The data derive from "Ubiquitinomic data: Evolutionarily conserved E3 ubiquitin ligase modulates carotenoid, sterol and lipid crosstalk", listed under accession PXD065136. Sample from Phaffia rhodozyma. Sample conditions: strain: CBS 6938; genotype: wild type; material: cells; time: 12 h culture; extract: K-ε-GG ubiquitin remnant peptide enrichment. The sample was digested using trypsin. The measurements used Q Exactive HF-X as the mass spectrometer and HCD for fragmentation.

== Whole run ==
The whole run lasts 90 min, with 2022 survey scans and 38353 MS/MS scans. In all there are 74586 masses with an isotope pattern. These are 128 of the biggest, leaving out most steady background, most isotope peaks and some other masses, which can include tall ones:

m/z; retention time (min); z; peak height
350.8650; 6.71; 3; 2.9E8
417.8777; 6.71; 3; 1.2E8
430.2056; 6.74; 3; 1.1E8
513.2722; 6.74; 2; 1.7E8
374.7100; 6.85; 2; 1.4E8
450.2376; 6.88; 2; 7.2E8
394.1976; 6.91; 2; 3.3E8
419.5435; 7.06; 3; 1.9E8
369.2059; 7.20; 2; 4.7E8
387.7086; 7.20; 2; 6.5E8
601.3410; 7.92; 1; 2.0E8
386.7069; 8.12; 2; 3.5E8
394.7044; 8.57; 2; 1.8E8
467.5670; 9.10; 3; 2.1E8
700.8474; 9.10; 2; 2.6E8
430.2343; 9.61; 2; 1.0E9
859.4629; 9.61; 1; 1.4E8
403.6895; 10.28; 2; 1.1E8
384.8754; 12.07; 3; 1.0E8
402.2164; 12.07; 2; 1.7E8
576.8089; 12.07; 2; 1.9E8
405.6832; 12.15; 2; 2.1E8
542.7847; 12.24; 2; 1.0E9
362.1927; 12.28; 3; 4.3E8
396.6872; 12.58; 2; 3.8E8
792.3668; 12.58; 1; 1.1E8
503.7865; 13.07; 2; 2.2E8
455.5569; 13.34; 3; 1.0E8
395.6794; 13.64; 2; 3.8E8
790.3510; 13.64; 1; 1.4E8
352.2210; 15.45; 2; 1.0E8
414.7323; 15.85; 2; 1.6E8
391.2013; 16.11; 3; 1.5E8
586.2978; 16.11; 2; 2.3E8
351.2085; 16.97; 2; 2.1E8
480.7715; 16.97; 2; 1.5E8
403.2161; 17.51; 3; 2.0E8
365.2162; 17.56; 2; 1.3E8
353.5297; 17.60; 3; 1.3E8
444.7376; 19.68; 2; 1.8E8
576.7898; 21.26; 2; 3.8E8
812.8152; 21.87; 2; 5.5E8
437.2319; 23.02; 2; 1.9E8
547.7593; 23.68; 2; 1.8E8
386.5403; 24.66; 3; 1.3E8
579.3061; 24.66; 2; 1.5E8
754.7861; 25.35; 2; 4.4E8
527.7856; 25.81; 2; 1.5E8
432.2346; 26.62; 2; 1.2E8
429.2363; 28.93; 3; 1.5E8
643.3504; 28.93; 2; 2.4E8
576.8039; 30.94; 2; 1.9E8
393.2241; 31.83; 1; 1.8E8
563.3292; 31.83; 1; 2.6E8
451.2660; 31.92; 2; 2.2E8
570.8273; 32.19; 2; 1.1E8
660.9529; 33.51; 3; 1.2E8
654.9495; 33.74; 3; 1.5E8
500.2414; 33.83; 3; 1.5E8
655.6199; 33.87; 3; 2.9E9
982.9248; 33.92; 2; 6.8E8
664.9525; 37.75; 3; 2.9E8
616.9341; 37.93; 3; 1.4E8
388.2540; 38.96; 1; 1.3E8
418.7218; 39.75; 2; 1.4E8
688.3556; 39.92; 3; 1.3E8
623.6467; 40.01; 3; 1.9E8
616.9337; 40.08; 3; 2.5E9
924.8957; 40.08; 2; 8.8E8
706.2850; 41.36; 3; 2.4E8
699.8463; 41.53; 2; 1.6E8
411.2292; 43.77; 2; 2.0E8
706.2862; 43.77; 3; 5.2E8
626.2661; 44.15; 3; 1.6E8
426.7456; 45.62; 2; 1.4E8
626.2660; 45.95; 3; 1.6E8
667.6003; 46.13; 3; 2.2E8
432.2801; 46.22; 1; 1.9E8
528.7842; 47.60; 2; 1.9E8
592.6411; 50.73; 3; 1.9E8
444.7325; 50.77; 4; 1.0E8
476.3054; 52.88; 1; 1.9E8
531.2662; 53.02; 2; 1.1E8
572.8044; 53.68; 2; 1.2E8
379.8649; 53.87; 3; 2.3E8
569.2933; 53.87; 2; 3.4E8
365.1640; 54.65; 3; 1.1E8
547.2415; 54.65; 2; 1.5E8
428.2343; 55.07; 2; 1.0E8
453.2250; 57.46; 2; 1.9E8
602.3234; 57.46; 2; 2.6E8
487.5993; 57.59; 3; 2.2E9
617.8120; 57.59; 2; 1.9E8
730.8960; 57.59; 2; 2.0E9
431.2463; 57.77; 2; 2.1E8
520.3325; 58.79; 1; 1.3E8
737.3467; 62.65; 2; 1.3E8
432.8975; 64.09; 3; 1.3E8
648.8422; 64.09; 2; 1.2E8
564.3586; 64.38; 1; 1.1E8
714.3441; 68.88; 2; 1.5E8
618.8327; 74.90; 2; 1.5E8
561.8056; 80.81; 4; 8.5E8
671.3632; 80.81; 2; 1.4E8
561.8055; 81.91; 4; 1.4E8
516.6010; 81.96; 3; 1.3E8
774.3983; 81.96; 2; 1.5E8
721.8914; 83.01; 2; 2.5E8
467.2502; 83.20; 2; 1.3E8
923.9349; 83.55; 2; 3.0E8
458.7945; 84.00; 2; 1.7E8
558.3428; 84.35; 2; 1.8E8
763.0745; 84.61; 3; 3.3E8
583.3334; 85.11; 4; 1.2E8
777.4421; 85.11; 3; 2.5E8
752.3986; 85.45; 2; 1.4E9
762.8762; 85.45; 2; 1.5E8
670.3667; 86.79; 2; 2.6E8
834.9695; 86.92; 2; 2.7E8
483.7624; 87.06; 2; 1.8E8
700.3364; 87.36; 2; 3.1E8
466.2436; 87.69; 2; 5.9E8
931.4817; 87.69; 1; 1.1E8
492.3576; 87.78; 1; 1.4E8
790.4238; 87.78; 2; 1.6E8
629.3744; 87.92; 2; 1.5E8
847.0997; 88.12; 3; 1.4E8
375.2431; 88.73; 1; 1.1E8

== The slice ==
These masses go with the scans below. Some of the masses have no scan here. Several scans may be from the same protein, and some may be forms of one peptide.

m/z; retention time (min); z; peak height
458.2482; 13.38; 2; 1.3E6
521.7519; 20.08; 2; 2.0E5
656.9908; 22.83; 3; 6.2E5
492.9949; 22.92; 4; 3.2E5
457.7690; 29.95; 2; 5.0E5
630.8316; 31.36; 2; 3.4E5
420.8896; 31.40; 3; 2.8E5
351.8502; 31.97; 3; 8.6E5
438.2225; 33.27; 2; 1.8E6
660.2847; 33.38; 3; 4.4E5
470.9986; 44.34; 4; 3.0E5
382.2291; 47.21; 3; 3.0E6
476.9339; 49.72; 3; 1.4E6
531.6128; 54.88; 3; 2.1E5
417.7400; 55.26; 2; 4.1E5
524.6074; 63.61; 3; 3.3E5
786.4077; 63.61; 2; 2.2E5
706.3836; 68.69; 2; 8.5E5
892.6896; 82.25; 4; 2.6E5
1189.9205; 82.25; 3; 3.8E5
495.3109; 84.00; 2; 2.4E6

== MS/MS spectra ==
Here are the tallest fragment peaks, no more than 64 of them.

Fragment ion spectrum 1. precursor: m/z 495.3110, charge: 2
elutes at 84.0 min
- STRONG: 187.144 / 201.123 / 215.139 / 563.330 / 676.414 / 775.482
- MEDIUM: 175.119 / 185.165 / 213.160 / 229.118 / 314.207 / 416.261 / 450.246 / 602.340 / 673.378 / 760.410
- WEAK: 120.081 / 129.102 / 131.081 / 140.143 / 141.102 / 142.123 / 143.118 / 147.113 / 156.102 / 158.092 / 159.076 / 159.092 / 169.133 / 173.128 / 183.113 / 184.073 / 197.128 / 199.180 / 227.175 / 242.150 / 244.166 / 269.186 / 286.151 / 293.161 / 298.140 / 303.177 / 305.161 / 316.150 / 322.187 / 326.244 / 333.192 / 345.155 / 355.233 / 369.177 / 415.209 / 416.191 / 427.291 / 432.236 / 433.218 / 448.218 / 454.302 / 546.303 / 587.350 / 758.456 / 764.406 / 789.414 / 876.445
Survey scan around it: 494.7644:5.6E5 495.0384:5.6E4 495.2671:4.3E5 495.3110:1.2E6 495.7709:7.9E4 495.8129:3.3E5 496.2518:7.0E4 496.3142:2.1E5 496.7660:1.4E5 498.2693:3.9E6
Leading candidate: TIVLIQFR, 99%
Protein: Predicted 3'-5' exonuclease (A0A0F7ST55, Phaffia rhodozyma)
Identified fragments:
120.08,F immonium
158.09,y1-NH3
175.12,y1
185.17,internal IV-CO
187.14,a2
197.13,b2-H2O
199.18,internal LI-CO
213.16,internal IV
215.14,b2
227.18,internal LI
242.15,internal IQ
305.16,y2-NH3
314.21,b3
322.19,y2
326.24,internal IVL
355.23,internal LIQ
427.29,b4
432.24,y3-H2O
433.22,y3-NH3
450.25,y3
454.30,internal VLIQ
546.30,y4-NH3
563.33,y4
676.41,y5
758.46,y6-NH3
775.48,y6

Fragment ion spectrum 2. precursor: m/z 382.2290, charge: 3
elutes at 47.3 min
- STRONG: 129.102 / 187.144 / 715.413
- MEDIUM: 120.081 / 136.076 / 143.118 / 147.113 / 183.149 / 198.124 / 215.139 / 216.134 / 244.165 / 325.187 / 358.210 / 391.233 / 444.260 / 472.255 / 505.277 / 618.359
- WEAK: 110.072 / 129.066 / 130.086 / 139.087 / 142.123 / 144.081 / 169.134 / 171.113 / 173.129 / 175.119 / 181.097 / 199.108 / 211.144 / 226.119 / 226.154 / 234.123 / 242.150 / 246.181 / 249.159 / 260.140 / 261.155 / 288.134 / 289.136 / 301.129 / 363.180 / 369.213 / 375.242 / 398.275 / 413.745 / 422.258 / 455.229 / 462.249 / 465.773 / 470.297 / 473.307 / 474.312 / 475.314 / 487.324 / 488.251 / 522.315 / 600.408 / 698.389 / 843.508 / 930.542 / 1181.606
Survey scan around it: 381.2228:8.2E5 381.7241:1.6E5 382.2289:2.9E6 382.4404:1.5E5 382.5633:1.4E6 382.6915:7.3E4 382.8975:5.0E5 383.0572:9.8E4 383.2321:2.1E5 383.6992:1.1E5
Leading candidate: TLSKPINFPK, 99%
Protein: 3-hydroxyanthranilate 3,4-dioxygenase (BNA1, A0A0F7SSL1, Phaffia rhodozyma)
Identified fragments:
120.08,F immonium
129.10,y1-H2O
130.09,y1-NH3
147.11,y1
183.15,internal PI-CO
187.14,a2
198.12,internal SK-H2O
211.14,internal PI
215.14,b2
216.13,internal SK
226.15,y2-H2O
244.17,y2
325.19,internal PIN
358.21,y6(2+)
369.21,b7-NH3(2+)
391.23,y3
413.75,y7-NH3(2+)
422.26,y7(2+)
465.77,y8(2+)
472.26,internal PINF
488.25,y4-NH3
505.28,y4
522.32,y9(2+)
618.36,y5
698.39,y6-NH3
715.41,y6
843.51,y7
930.54,y8

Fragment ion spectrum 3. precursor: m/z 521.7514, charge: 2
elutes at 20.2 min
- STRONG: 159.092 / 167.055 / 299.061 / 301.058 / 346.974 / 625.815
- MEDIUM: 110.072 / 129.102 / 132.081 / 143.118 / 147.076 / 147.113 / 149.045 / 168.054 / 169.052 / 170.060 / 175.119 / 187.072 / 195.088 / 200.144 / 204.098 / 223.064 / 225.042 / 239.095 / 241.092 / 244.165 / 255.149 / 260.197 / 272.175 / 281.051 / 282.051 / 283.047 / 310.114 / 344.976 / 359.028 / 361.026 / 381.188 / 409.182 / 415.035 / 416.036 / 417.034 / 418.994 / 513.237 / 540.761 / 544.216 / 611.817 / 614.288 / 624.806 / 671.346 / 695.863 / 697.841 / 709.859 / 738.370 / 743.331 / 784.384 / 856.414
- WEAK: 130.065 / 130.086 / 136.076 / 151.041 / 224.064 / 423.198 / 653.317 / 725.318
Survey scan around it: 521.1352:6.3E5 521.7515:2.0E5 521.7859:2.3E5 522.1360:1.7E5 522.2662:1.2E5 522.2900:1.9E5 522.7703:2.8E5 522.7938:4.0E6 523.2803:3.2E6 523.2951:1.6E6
Leading candidate: WLEENSHK, 90%
Protein: 3-hydroxyanthranilate 3,4-dioxygenase (BNA1, A0A0F7SSL1, Phaffia rhodozyma)
Identified fragments:
110.07,H immonium
129.10,y1-H2O
130.09,y1-NH3
147.11,y1
159.09,W immonium
272.18,a2
513.24,parent-NH3(2+)
614.29,y5
725.32,y6-H2O
743.33,y6
856.41,y7

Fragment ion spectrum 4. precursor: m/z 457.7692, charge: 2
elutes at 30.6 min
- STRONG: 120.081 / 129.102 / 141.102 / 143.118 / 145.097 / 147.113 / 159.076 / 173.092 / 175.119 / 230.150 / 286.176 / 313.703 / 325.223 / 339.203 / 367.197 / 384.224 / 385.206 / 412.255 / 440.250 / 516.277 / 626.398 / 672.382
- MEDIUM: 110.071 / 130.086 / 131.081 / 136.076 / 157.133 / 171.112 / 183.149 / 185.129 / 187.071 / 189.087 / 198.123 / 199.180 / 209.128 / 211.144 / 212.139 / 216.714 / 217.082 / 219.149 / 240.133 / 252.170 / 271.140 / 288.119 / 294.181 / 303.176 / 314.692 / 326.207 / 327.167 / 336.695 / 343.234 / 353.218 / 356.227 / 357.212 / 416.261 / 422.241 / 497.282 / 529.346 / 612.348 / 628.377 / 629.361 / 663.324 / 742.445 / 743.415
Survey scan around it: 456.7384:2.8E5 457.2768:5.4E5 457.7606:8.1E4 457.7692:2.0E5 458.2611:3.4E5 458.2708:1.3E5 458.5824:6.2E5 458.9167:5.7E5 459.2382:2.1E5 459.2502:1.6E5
Leading candidate: TALIPSGQK, 95%
Protein: Magnesium transporter NIPA (A0A0F7SQA2, Phaffia rhodozyma)
Identified fragments:
129.10,y1-H2O
130.09,y1-NH3
145.10,a2
147.11,y1
173.09,b2
286.18,b3
516.28,y5
629.36,y6
742.45,y7

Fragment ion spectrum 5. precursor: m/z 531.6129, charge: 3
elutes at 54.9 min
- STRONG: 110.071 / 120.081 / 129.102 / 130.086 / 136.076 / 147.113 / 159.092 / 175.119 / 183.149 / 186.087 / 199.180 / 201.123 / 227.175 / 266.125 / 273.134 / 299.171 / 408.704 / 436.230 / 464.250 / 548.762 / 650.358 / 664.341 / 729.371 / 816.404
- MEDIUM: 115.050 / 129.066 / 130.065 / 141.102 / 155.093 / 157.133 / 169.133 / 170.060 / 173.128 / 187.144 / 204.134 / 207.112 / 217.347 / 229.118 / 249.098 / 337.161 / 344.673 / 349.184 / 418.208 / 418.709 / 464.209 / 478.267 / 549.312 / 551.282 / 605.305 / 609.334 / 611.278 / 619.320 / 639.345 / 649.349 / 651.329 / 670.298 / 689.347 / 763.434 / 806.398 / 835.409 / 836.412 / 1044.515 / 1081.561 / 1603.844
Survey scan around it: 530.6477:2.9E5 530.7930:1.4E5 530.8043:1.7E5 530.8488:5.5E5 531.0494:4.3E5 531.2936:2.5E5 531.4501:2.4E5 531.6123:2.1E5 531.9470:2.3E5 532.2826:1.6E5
Leading candidate: HQAVIDLSGGHSMLK, 99%
Protein: DNA damage-inducible protein 1 (A0A0F7SZ11, Phaffia rhodozyma)
Identified fragments:
110.07,H immonium
129.10,y1-H2O
130.09,y1-NH3
147.11,y1
249.10,b2-NH3
266.13,b2
299.17,internal QAV
337.16,b3
408.70,y8(2+)
436.23,b4
478.27,y4
549.31,b5
664.34,b6
729.37,y7
816.40,y8
1044.52,y10

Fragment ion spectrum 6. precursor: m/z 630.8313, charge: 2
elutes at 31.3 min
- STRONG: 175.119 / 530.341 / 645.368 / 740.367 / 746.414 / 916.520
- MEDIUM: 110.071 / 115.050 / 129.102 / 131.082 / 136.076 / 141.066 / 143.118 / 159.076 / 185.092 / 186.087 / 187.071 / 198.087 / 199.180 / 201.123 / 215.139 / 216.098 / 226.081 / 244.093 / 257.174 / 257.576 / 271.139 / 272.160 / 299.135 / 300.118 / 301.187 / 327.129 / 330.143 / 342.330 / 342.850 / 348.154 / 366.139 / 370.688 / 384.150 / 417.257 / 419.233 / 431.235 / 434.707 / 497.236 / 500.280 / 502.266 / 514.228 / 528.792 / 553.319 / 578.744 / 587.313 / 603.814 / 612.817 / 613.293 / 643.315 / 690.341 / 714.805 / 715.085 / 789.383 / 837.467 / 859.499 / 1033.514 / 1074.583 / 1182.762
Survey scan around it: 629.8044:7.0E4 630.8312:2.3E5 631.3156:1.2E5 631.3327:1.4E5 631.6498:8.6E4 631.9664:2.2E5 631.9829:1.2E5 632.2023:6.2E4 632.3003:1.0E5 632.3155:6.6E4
Leading candidate: ADGTGLTDIK(+114.04)R, 99%
Protein: non-specific serine/threonine protein kinase (A0A0F7SIS0, Phaffia rhodozyma)
Identified fragments:
159.08,a2
175.12,y1
187.07,b2
215.14,internal LT
216.10,a3
226.08,b3-H2O
244.09,b3
272.16,internal TGL
327.13,b4-H2O
384.15,b5-H2O
417.26,y2
497.24,b6-H2O
500.28,y8-H2O(2+)
528.79,y9-H2O(2+)
530.34,y3
645.37,y4
746.41,y5
859.50,y6
916.52,y7
1074.58,y9

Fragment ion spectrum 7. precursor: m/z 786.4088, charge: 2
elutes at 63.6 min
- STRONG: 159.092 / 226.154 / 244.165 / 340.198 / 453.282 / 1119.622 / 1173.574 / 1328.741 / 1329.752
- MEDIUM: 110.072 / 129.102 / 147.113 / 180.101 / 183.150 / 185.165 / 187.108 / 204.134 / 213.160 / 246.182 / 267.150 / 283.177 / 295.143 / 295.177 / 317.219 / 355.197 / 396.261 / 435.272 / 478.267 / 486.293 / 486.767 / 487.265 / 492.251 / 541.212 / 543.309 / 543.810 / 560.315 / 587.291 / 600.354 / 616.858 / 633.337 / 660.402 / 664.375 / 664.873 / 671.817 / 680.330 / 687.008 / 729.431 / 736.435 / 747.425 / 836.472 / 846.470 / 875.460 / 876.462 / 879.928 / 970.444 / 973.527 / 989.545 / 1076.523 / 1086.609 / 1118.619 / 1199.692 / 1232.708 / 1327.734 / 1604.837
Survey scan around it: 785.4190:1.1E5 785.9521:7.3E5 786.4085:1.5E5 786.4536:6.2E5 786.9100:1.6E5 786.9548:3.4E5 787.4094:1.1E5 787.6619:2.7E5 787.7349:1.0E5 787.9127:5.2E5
Leading candidate: LVWPDDGETK(+114.04)IGK, 99%
Protein: non-specific serine/threonine protein kinase (A0A0F7SIS0, Phaffia rhodozyma)
Identified fragments:
129.10,y1-H2O
147.11,y1
159.09,W immonium
185.17,a2
187.11,y2-NH3
204.13,y2
213.16,b2
317.22,y3
587.29,y10(2+)
660.40,y5
671.82,y11-NH3(2+)
680.33,y11(2+)
846.47,y7
1076.52,y9
1173.57,y10

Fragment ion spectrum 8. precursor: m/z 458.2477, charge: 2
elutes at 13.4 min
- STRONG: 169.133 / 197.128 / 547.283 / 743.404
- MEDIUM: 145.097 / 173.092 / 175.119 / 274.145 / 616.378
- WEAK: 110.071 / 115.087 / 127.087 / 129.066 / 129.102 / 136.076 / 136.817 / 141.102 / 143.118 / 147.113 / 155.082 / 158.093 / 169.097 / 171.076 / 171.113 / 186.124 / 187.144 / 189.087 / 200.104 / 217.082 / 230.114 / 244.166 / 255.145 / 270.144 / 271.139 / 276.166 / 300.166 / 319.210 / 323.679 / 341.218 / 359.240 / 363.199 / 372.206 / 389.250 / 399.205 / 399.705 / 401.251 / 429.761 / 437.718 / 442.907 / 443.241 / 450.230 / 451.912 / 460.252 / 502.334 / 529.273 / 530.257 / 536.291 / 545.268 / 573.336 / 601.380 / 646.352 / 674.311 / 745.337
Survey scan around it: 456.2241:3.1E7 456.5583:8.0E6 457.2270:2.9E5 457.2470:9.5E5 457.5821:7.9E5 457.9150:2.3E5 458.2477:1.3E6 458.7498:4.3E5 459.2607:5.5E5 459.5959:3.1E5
Leading candidate: TAPVPSSTR, 99%
Protein: Predicted 3'-5' exonuclease (A0A0F7ST55, Phaffia rhodozyma)
Identified fragments:
141.10,internal AP-CO
145.10,a2
155.08,b2-H2O
158.09,y1-NH3
169.10,internal AP
169.13,internal PV-CO
171.08,internal ST-H2O
173.09,b2
175.12,y1
189.09,internal ST
197.13,internal PV
270.14,b3
274.15,y5(2+)
276.17,y2
323.68,y6(2+)
363.20,y3
372.21,y7(2+)
450.23,y4
529.27,y5-H2O
530.26,y5-NH3
547.28,y5
646.35,y6
743.40,y7

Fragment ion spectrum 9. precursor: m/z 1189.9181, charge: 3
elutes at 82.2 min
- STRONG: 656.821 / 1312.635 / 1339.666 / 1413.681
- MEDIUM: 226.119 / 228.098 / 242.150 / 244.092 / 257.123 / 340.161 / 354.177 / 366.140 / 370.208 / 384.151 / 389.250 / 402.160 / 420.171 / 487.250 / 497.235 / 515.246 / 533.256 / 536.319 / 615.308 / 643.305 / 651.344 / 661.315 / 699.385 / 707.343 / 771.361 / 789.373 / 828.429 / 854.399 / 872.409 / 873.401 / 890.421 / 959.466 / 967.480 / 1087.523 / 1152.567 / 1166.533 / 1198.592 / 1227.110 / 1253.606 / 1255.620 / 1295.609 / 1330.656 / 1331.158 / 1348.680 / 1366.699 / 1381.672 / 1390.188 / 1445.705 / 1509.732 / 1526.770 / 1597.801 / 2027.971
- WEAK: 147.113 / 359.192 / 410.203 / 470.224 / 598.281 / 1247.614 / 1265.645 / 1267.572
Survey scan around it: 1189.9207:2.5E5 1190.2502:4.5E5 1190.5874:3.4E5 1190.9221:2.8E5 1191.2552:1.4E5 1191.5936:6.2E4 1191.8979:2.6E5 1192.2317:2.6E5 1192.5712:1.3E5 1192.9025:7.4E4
Leading candidate: SSSSALQQTPAGPSAGLTNTNALTPQQMEYFK(+114.04)K, 99%
Protein: DNA damage-inducible protein 1 (A0A0F7SZ11, Phaffia rhodozyma)
Identified fragments:
147.11,y1
226.12,internal PQ
242.15,internal LQ
244.09,b3-H2O
257.12,internal QQ
354.18,internal PQQ
359.19,internal SSAL
370.21,internal LQQ
389.25,y2
402.16,b5-H2O
410.20,internal PAGPS
420.17,b5
515.25,b6-H2O
533.26,b6
536.32,y3
643.31,b7-H2O
656.82,y9(2+)
661.32,b7
699.39,y4
707.34,y10(2+)
771.36,b8-H2O
789.37,b8
828.43,y5
872.41,b9-H2O
873.40,b9-NH3
890.42,b9
959.47,y6
1087.52,y7
1227.11,y21(2+)
1255.62,y22(2+)
1295.61,y9-NH3
1312.64,y9
1330.66,y24-H2O(2+)
1331.16,y24-NH3(2+)
1339.67,y24(2+)
1381.67,y25-NH3(2+)
1390.19,y25(2+)
1413.68,y10
1445.71,y26-NH3(2+)
1509.73,y11-NH3
1526.77,y11
1597.80,y12
2027.97,y16

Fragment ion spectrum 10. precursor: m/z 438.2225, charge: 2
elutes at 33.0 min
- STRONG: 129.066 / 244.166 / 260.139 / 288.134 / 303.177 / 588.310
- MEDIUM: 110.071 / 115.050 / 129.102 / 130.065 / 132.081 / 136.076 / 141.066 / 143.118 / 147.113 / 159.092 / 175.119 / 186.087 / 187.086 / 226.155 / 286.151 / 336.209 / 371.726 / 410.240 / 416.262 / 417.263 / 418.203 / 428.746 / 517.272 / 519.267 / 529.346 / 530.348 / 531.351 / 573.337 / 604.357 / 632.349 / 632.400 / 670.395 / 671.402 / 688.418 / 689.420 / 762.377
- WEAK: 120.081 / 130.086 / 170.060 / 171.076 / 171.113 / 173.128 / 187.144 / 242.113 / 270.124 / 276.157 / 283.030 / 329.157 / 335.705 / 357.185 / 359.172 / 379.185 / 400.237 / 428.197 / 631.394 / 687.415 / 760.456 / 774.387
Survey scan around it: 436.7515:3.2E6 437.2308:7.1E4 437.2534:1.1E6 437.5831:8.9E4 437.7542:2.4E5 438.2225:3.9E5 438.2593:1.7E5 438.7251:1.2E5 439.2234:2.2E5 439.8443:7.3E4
Leading candidate: TWAVDQR, 99%
Protein: Predicted 3'-5' exonuclease (A0A0F7ST55, Phaffia rhodozyma)
Identified fragments:
143.12,internal AV-CO
159.09,W immonium
171.11,internal AV
175.12,y1
260.14,a2
270.12,b2-H2O
286.15,y2-NH3
288.13,b2
303.18,y2
359.17,b3
379.19,y6-NH3(2+)
418.20,y3
517.27,y4
588.31,y5
774.39,y6

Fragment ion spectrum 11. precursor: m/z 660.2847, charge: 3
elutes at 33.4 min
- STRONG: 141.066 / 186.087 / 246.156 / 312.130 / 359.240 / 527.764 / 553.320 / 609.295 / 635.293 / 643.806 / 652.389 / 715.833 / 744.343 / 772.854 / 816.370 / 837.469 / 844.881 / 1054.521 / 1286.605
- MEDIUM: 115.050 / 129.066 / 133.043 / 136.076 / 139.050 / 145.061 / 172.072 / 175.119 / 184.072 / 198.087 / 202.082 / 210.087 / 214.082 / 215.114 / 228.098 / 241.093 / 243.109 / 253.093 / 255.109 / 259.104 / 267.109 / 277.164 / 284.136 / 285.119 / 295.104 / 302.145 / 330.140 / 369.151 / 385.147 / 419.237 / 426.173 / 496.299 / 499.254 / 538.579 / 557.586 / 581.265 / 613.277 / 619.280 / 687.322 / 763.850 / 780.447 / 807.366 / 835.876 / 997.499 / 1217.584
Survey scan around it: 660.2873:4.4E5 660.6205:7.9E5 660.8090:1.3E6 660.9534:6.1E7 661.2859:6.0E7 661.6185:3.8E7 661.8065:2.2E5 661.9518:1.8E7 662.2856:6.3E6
Leading candidate: unassigned

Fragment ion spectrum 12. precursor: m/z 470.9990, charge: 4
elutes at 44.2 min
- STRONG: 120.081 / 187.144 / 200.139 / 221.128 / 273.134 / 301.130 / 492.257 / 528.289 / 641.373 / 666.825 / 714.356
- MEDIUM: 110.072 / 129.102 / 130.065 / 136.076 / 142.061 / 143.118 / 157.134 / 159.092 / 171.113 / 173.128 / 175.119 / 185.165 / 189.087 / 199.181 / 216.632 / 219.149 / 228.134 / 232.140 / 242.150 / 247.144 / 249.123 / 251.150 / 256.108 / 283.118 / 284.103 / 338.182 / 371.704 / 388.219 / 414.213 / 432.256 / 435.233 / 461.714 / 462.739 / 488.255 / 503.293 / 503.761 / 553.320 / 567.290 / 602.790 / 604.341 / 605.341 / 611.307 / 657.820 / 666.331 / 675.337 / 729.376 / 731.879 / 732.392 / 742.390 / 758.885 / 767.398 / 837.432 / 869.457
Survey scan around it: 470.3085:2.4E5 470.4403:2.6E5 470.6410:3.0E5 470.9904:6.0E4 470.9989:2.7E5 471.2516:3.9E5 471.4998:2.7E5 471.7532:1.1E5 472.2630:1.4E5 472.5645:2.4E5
Leading candidate: TFVALQTNHHQTASLGR, 99%
Protein: Histone-lysine N-methyltransferase, H3 lysine-36 specific (A0A0F7ST83, Phaffia rhodozyma)
Identified fragments:
110.07,H immonium
120.08,F immonium
175.12,y1
216.63,y4(2+)
221.13,a2
232.14,y2
249.12,b2
432.26,y4
435.23,y8(2+)
488.26,y13(3+)
503.29,y5
503.76,y9(2+)
602.79,y11-NH3(2+)
604.34,y6
611.31,y11(2+)
666.33,y12-H2O(2+)
666.83,y12-NH3(2+)
675.34,y12(2+)
731.88,y13(2+)
758.89,y14-NH3(2+)
767.40,y14(2+)
869.46,y8

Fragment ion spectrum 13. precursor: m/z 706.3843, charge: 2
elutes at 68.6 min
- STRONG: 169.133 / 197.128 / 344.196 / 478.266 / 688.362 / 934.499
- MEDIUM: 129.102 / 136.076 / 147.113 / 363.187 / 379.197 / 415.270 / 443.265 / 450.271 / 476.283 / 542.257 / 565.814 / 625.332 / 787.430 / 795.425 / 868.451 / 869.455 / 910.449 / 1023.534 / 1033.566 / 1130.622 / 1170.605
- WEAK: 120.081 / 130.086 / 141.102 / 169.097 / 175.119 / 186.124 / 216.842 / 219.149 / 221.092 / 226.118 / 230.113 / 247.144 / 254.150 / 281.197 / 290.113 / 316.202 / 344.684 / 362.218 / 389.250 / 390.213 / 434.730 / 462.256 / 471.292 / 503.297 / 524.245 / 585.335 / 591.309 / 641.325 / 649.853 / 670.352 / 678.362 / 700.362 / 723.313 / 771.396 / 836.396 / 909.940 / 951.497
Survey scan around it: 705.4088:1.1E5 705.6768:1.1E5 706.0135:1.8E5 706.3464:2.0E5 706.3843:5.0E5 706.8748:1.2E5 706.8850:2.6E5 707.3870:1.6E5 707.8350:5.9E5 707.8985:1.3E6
Leading candidate: (-17.03)-QAVPVFVPDSK(+114.04)K, 99%
Protein: non-specific serine/threonine protein kinase (A0A0F7SIS0, Phaffia rhodozyma)
Identified fragments:
120.08,F immonium
129.10,y1-H2O
130.09,y1-NH3
147.11,y1
169.13,internal VP-CO
197.13,internal VP
219.15,internal VF-CO
247.14,internal VF
254.15,a3
344.20,internal PVF
379.20,b4
389.25,y2
443.27,internal VPVF
450.27,a5
476.28,y3
478.27,b5
542.26,internal PDSK(+114.04)
565.81,y9(2+)
591.31,y4
625.33,b6
670.35,y5-H2O
688.36,y5
787.43,y6
934.50,y7
1033.57,y8
1130.62,y9

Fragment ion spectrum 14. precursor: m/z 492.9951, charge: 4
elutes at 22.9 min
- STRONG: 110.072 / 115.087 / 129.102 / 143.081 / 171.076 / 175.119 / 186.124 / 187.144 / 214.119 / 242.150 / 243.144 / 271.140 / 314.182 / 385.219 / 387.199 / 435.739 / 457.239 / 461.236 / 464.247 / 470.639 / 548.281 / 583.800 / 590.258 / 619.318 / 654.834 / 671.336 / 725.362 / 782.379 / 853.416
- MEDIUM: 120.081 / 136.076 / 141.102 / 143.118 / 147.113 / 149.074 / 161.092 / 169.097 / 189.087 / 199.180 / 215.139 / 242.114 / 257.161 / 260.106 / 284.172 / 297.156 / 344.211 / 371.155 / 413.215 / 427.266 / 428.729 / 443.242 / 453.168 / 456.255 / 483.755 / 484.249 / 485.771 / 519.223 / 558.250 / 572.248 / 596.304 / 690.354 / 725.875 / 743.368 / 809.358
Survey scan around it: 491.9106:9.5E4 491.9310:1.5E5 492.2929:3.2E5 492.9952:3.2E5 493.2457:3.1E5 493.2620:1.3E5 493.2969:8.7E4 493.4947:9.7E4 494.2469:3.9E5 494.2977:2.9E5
Leading candidate: MQSTAAAAAAK(+114.04)AGPSQEHK, 99%
Protein: Histone-lysine N-methyltransferase, H3 lysine-36 specific (A0A0F7ST83, Phaffia rhodozyma)
Identified fragments:
110.07,H immonium
115.09,internal AA-CO
129.10,y1-H2O
143.08,internal AA
147.11,y1
161.09,internal ST-CO
171.08,internal ST-H2O
189.09,internal ST
214.12,internal AAA
242.11,internal GPS
260.11,b2
271.14,y4(2+)
284.17,y2
314.18,internal AK(+114.04)
385.22,internal AAK(+114.04)
413.22,y3
456.26,internal AAAK(+114.04)
484.25,y14(3+)
519.22,b5
548.28,y9(2+)
572.25,b6-H2O
583.80,y10(2+)
590.26,b6
619.32,y11(2+)
654.83,y12(2+)
671.34,b14(2+)
690.35,y13(2+)
725.36,y6
725.88,y14(2+)
782.38,y7
853.42,y8

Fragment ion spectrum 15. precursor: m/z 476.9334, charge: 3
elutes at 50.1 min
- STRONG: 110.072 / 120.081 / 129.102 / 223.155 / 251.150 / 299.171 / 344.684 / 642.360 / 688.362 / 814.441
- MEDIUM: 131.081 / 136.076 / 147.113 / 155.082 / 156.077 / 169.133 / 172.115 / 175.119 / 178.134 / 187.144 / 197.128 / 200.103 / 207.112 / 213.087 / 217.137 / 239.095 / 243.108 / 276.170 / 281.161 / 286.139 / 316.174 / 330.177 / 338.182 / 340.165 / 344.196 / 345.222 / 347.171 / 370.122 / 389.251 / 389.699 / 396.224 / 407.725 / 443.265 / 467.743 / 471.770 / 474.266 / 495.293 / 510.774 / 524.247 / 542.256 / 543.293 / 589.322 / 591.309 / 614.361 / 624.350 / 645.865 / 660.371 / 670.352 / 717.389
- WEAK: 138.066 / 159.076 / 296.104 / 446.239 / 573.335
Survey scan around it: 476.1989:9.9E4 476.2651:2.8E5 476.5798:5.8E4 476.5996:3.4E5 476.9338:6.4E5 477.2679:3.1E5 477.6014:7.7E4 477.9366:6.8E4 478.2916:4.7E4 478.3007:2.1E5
Compared with scan 13, the neutral mass is about 17.02 Da heavier. Recurring here: that scan's y1, y2, y4 and y5. Moved by the same mass: scan 13's b4 to 396.22, b5 to 495.29, b6 to 642.36.
Leading candidate: QAVPVFVPDSK(+114.04)K, 98%
Protein: non-specific serine/threonine protein kinase (A0A0F7SIS0, Phaffia rhodozyma)
Identified fragments:
120.08,F immonium
129.10,y1-H2O
147.11,y1
200.10,b2
281.16,b3-H2O
299.17,b3
344.20,internal PVF
344.68,y5(2+)
389.25,y2
396.22,b4
443.27,internal VPVF
495.29,b5
542.26,internal PDSK(+114.04)
591.31,y4
624.35,b6-H2O
642.36,b6
670.35,y5-H2O
688.36,y5

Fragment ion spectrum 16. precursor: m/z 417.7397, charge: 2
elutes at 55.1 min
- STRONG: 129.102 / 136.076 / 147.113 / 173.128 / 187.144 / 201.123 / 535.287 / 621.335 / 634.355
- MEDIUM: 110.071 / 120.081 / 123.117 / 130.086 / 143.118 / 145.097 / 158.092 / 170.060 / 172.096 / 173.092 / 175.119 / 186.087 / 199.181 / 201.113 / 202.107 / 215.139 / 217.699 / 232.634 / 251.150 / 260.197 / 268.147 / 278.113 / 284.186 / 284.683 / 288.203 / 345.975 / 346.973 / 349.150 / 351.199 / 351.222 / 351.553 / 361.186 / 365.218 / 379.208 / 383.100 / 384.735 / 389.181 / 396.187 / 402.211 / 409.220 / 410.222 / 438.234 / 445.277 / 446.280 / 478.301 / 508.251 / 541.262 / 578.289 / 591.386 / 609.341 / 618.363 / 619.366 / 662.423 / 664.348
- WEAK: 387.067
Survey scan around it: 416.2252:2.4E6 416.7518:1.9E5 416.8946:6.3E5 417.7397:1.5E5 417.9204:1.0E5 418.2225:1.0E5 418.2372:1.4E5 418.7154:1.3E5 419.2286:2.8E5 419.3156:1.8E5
Leading candidate: SLVPSGFK, 98%
Protein: Ribosomal RNA-processing protein 8 (A0A0F7SPM7, Phaffia rhodozyma)
Identified fragments:
120.08,F immonium
129.10,y1-H2O
130.09,y1-NH3
147.11,y1
173.13,a2
201.12,b2
268.15,y5(2+)
351.20,y3
365.22,y7-H2O(2+)
389.18,internal PSGF
438.23,y4
535.29,y5
634.36,y6

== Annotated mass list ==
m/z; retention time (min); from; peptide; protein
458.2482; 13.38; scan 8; TAPVPSSTR; Predicted 3'-5' exonuclease (A0A0F7ST55)
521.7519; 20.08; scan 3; WLEENSHK; BNA1
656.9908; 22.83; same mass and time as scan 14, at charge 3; MQSTAAAAAAK(+114.04)AGPSQEHK; Histone-lysine N-methyltransferase, H3 lysine-36 specific (A0A0F7ST83)
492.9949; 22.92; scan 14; MQSTAAAAAAK(+114.04)AGPSQEHK; Histone-lysine N-methyltransferase, H3 lysine-36 specific (A0A0F7ST83)
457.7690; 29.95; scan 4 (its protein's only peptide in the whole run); TALIPSGQK; Magnesium transporter NIPA (A0A0F7SQA2) (rests on one peptide)
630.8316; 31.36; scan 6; ADGTGLTDIK(+114.04)R; non-specific serine/threonine protein kinase (A0A0F7SIS0)
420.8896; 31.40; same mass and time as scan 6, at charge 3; ADGTGLTDIK(+114.04)R; non-specific serine/threonine protein kinase (A0A0F7SIS0)
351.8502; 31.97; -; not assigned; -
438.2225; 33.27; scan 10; TWAVDQR; Predicted 3'-5' exonuclease (A0A0F7ST55)
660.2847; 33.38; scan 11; not assigned; -
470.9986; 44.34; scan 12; TFVALQTNHHQTASLGR; Histone-lysine N-methyltransferase, H3 lysine-36 specific (A0A0F7ST83)
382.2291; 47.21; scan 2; TLSKPINFPK; BNA1
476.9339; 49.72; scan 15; QAVPVFVPDSK(+114.04)K; non-specific serine/threonine protein kinase (A0A0F7SIS0)
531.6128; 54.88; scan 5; HQAVIDLSGGHSMLK; DNA damage-inducible protein 1 (A0A0F7SZ11)
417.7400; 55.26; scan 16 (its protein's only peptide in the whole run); SLVPSGFK; Ribosomal RNA-processing protein 8 (A0A0F7SPM7) (rests on one peptide)
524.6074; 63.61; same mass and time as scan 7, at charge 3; LVWPDDGETK(+114.04)IGK; non-specific serine/threonine protein kinase (A0A0F7SIS0)
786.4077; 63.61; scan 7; LVWPDDGETK(+114.04)IGK; non-specific serine/threonine protein kinase (A0A0F7SIS0)
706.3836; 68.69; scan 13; (-17.03)-QAVPVFVPDSK(+114.04)K; non-specific serine/threonine protein kinase (A0A0F7SIS0)
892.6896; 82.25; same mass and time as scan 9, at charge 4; SSSSALQQTPAGPSAGLTNTNALTPQQMEYFK(+114.04)K; DNA damage-inducible protein 1 (A0A0F7SZ11)
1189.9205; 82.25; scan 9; SSSSALQQTPAGPSAGLTNTNALTPQQMEYFK(+114.04)K; DNA damage-inducible protein 1 (A0A0F7SZ11)
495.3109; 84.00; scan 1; TIVLIQFR; Predicted 3'-5' exonuclease (A0A0F7ST55)

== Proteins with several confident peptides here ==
- Scans 1, 8 and 10: 3 peptides of Predicted 3'-5' exonuclease (A0A0F7ST55, Phaffia rhodozyma). These scans cover residues 71-79, 166-173 and 296-302 of its 355 residues.
- Scans 2 and 3: 2 peptides of 3-hydroxyanthranilate 3,4-dioxygenase (BNA1, A0A0F7SSL1, Phaffia rhodozyma). These scans cover residues 28-45 of its 204 residues.
- Scans 5 and 9: 2 peptides of DNA damage-inducible protein 1 (A0A0F7SZ11, Phaffia rhodozyma). These scans cover residues 74-106 and 258-272 of its 402 residues.
- Scans 6, 7, 13 and 15: 3 peptides of non-specific serine/threonine protein kinase (A0A0F7SIS0, Phaffia rhodozyma). These scans cover residues 241-253, 275-285 and 301-312 of its 475 residues.
- Scans 12 and 14: 2 peptides of Histone-lysine N-methyltransferase, H3 lysine-36 specific (A0A0F7ST83, Phaffia rhodozyma). These scans cover residues 178-194 and 720-738 of its 990 residues.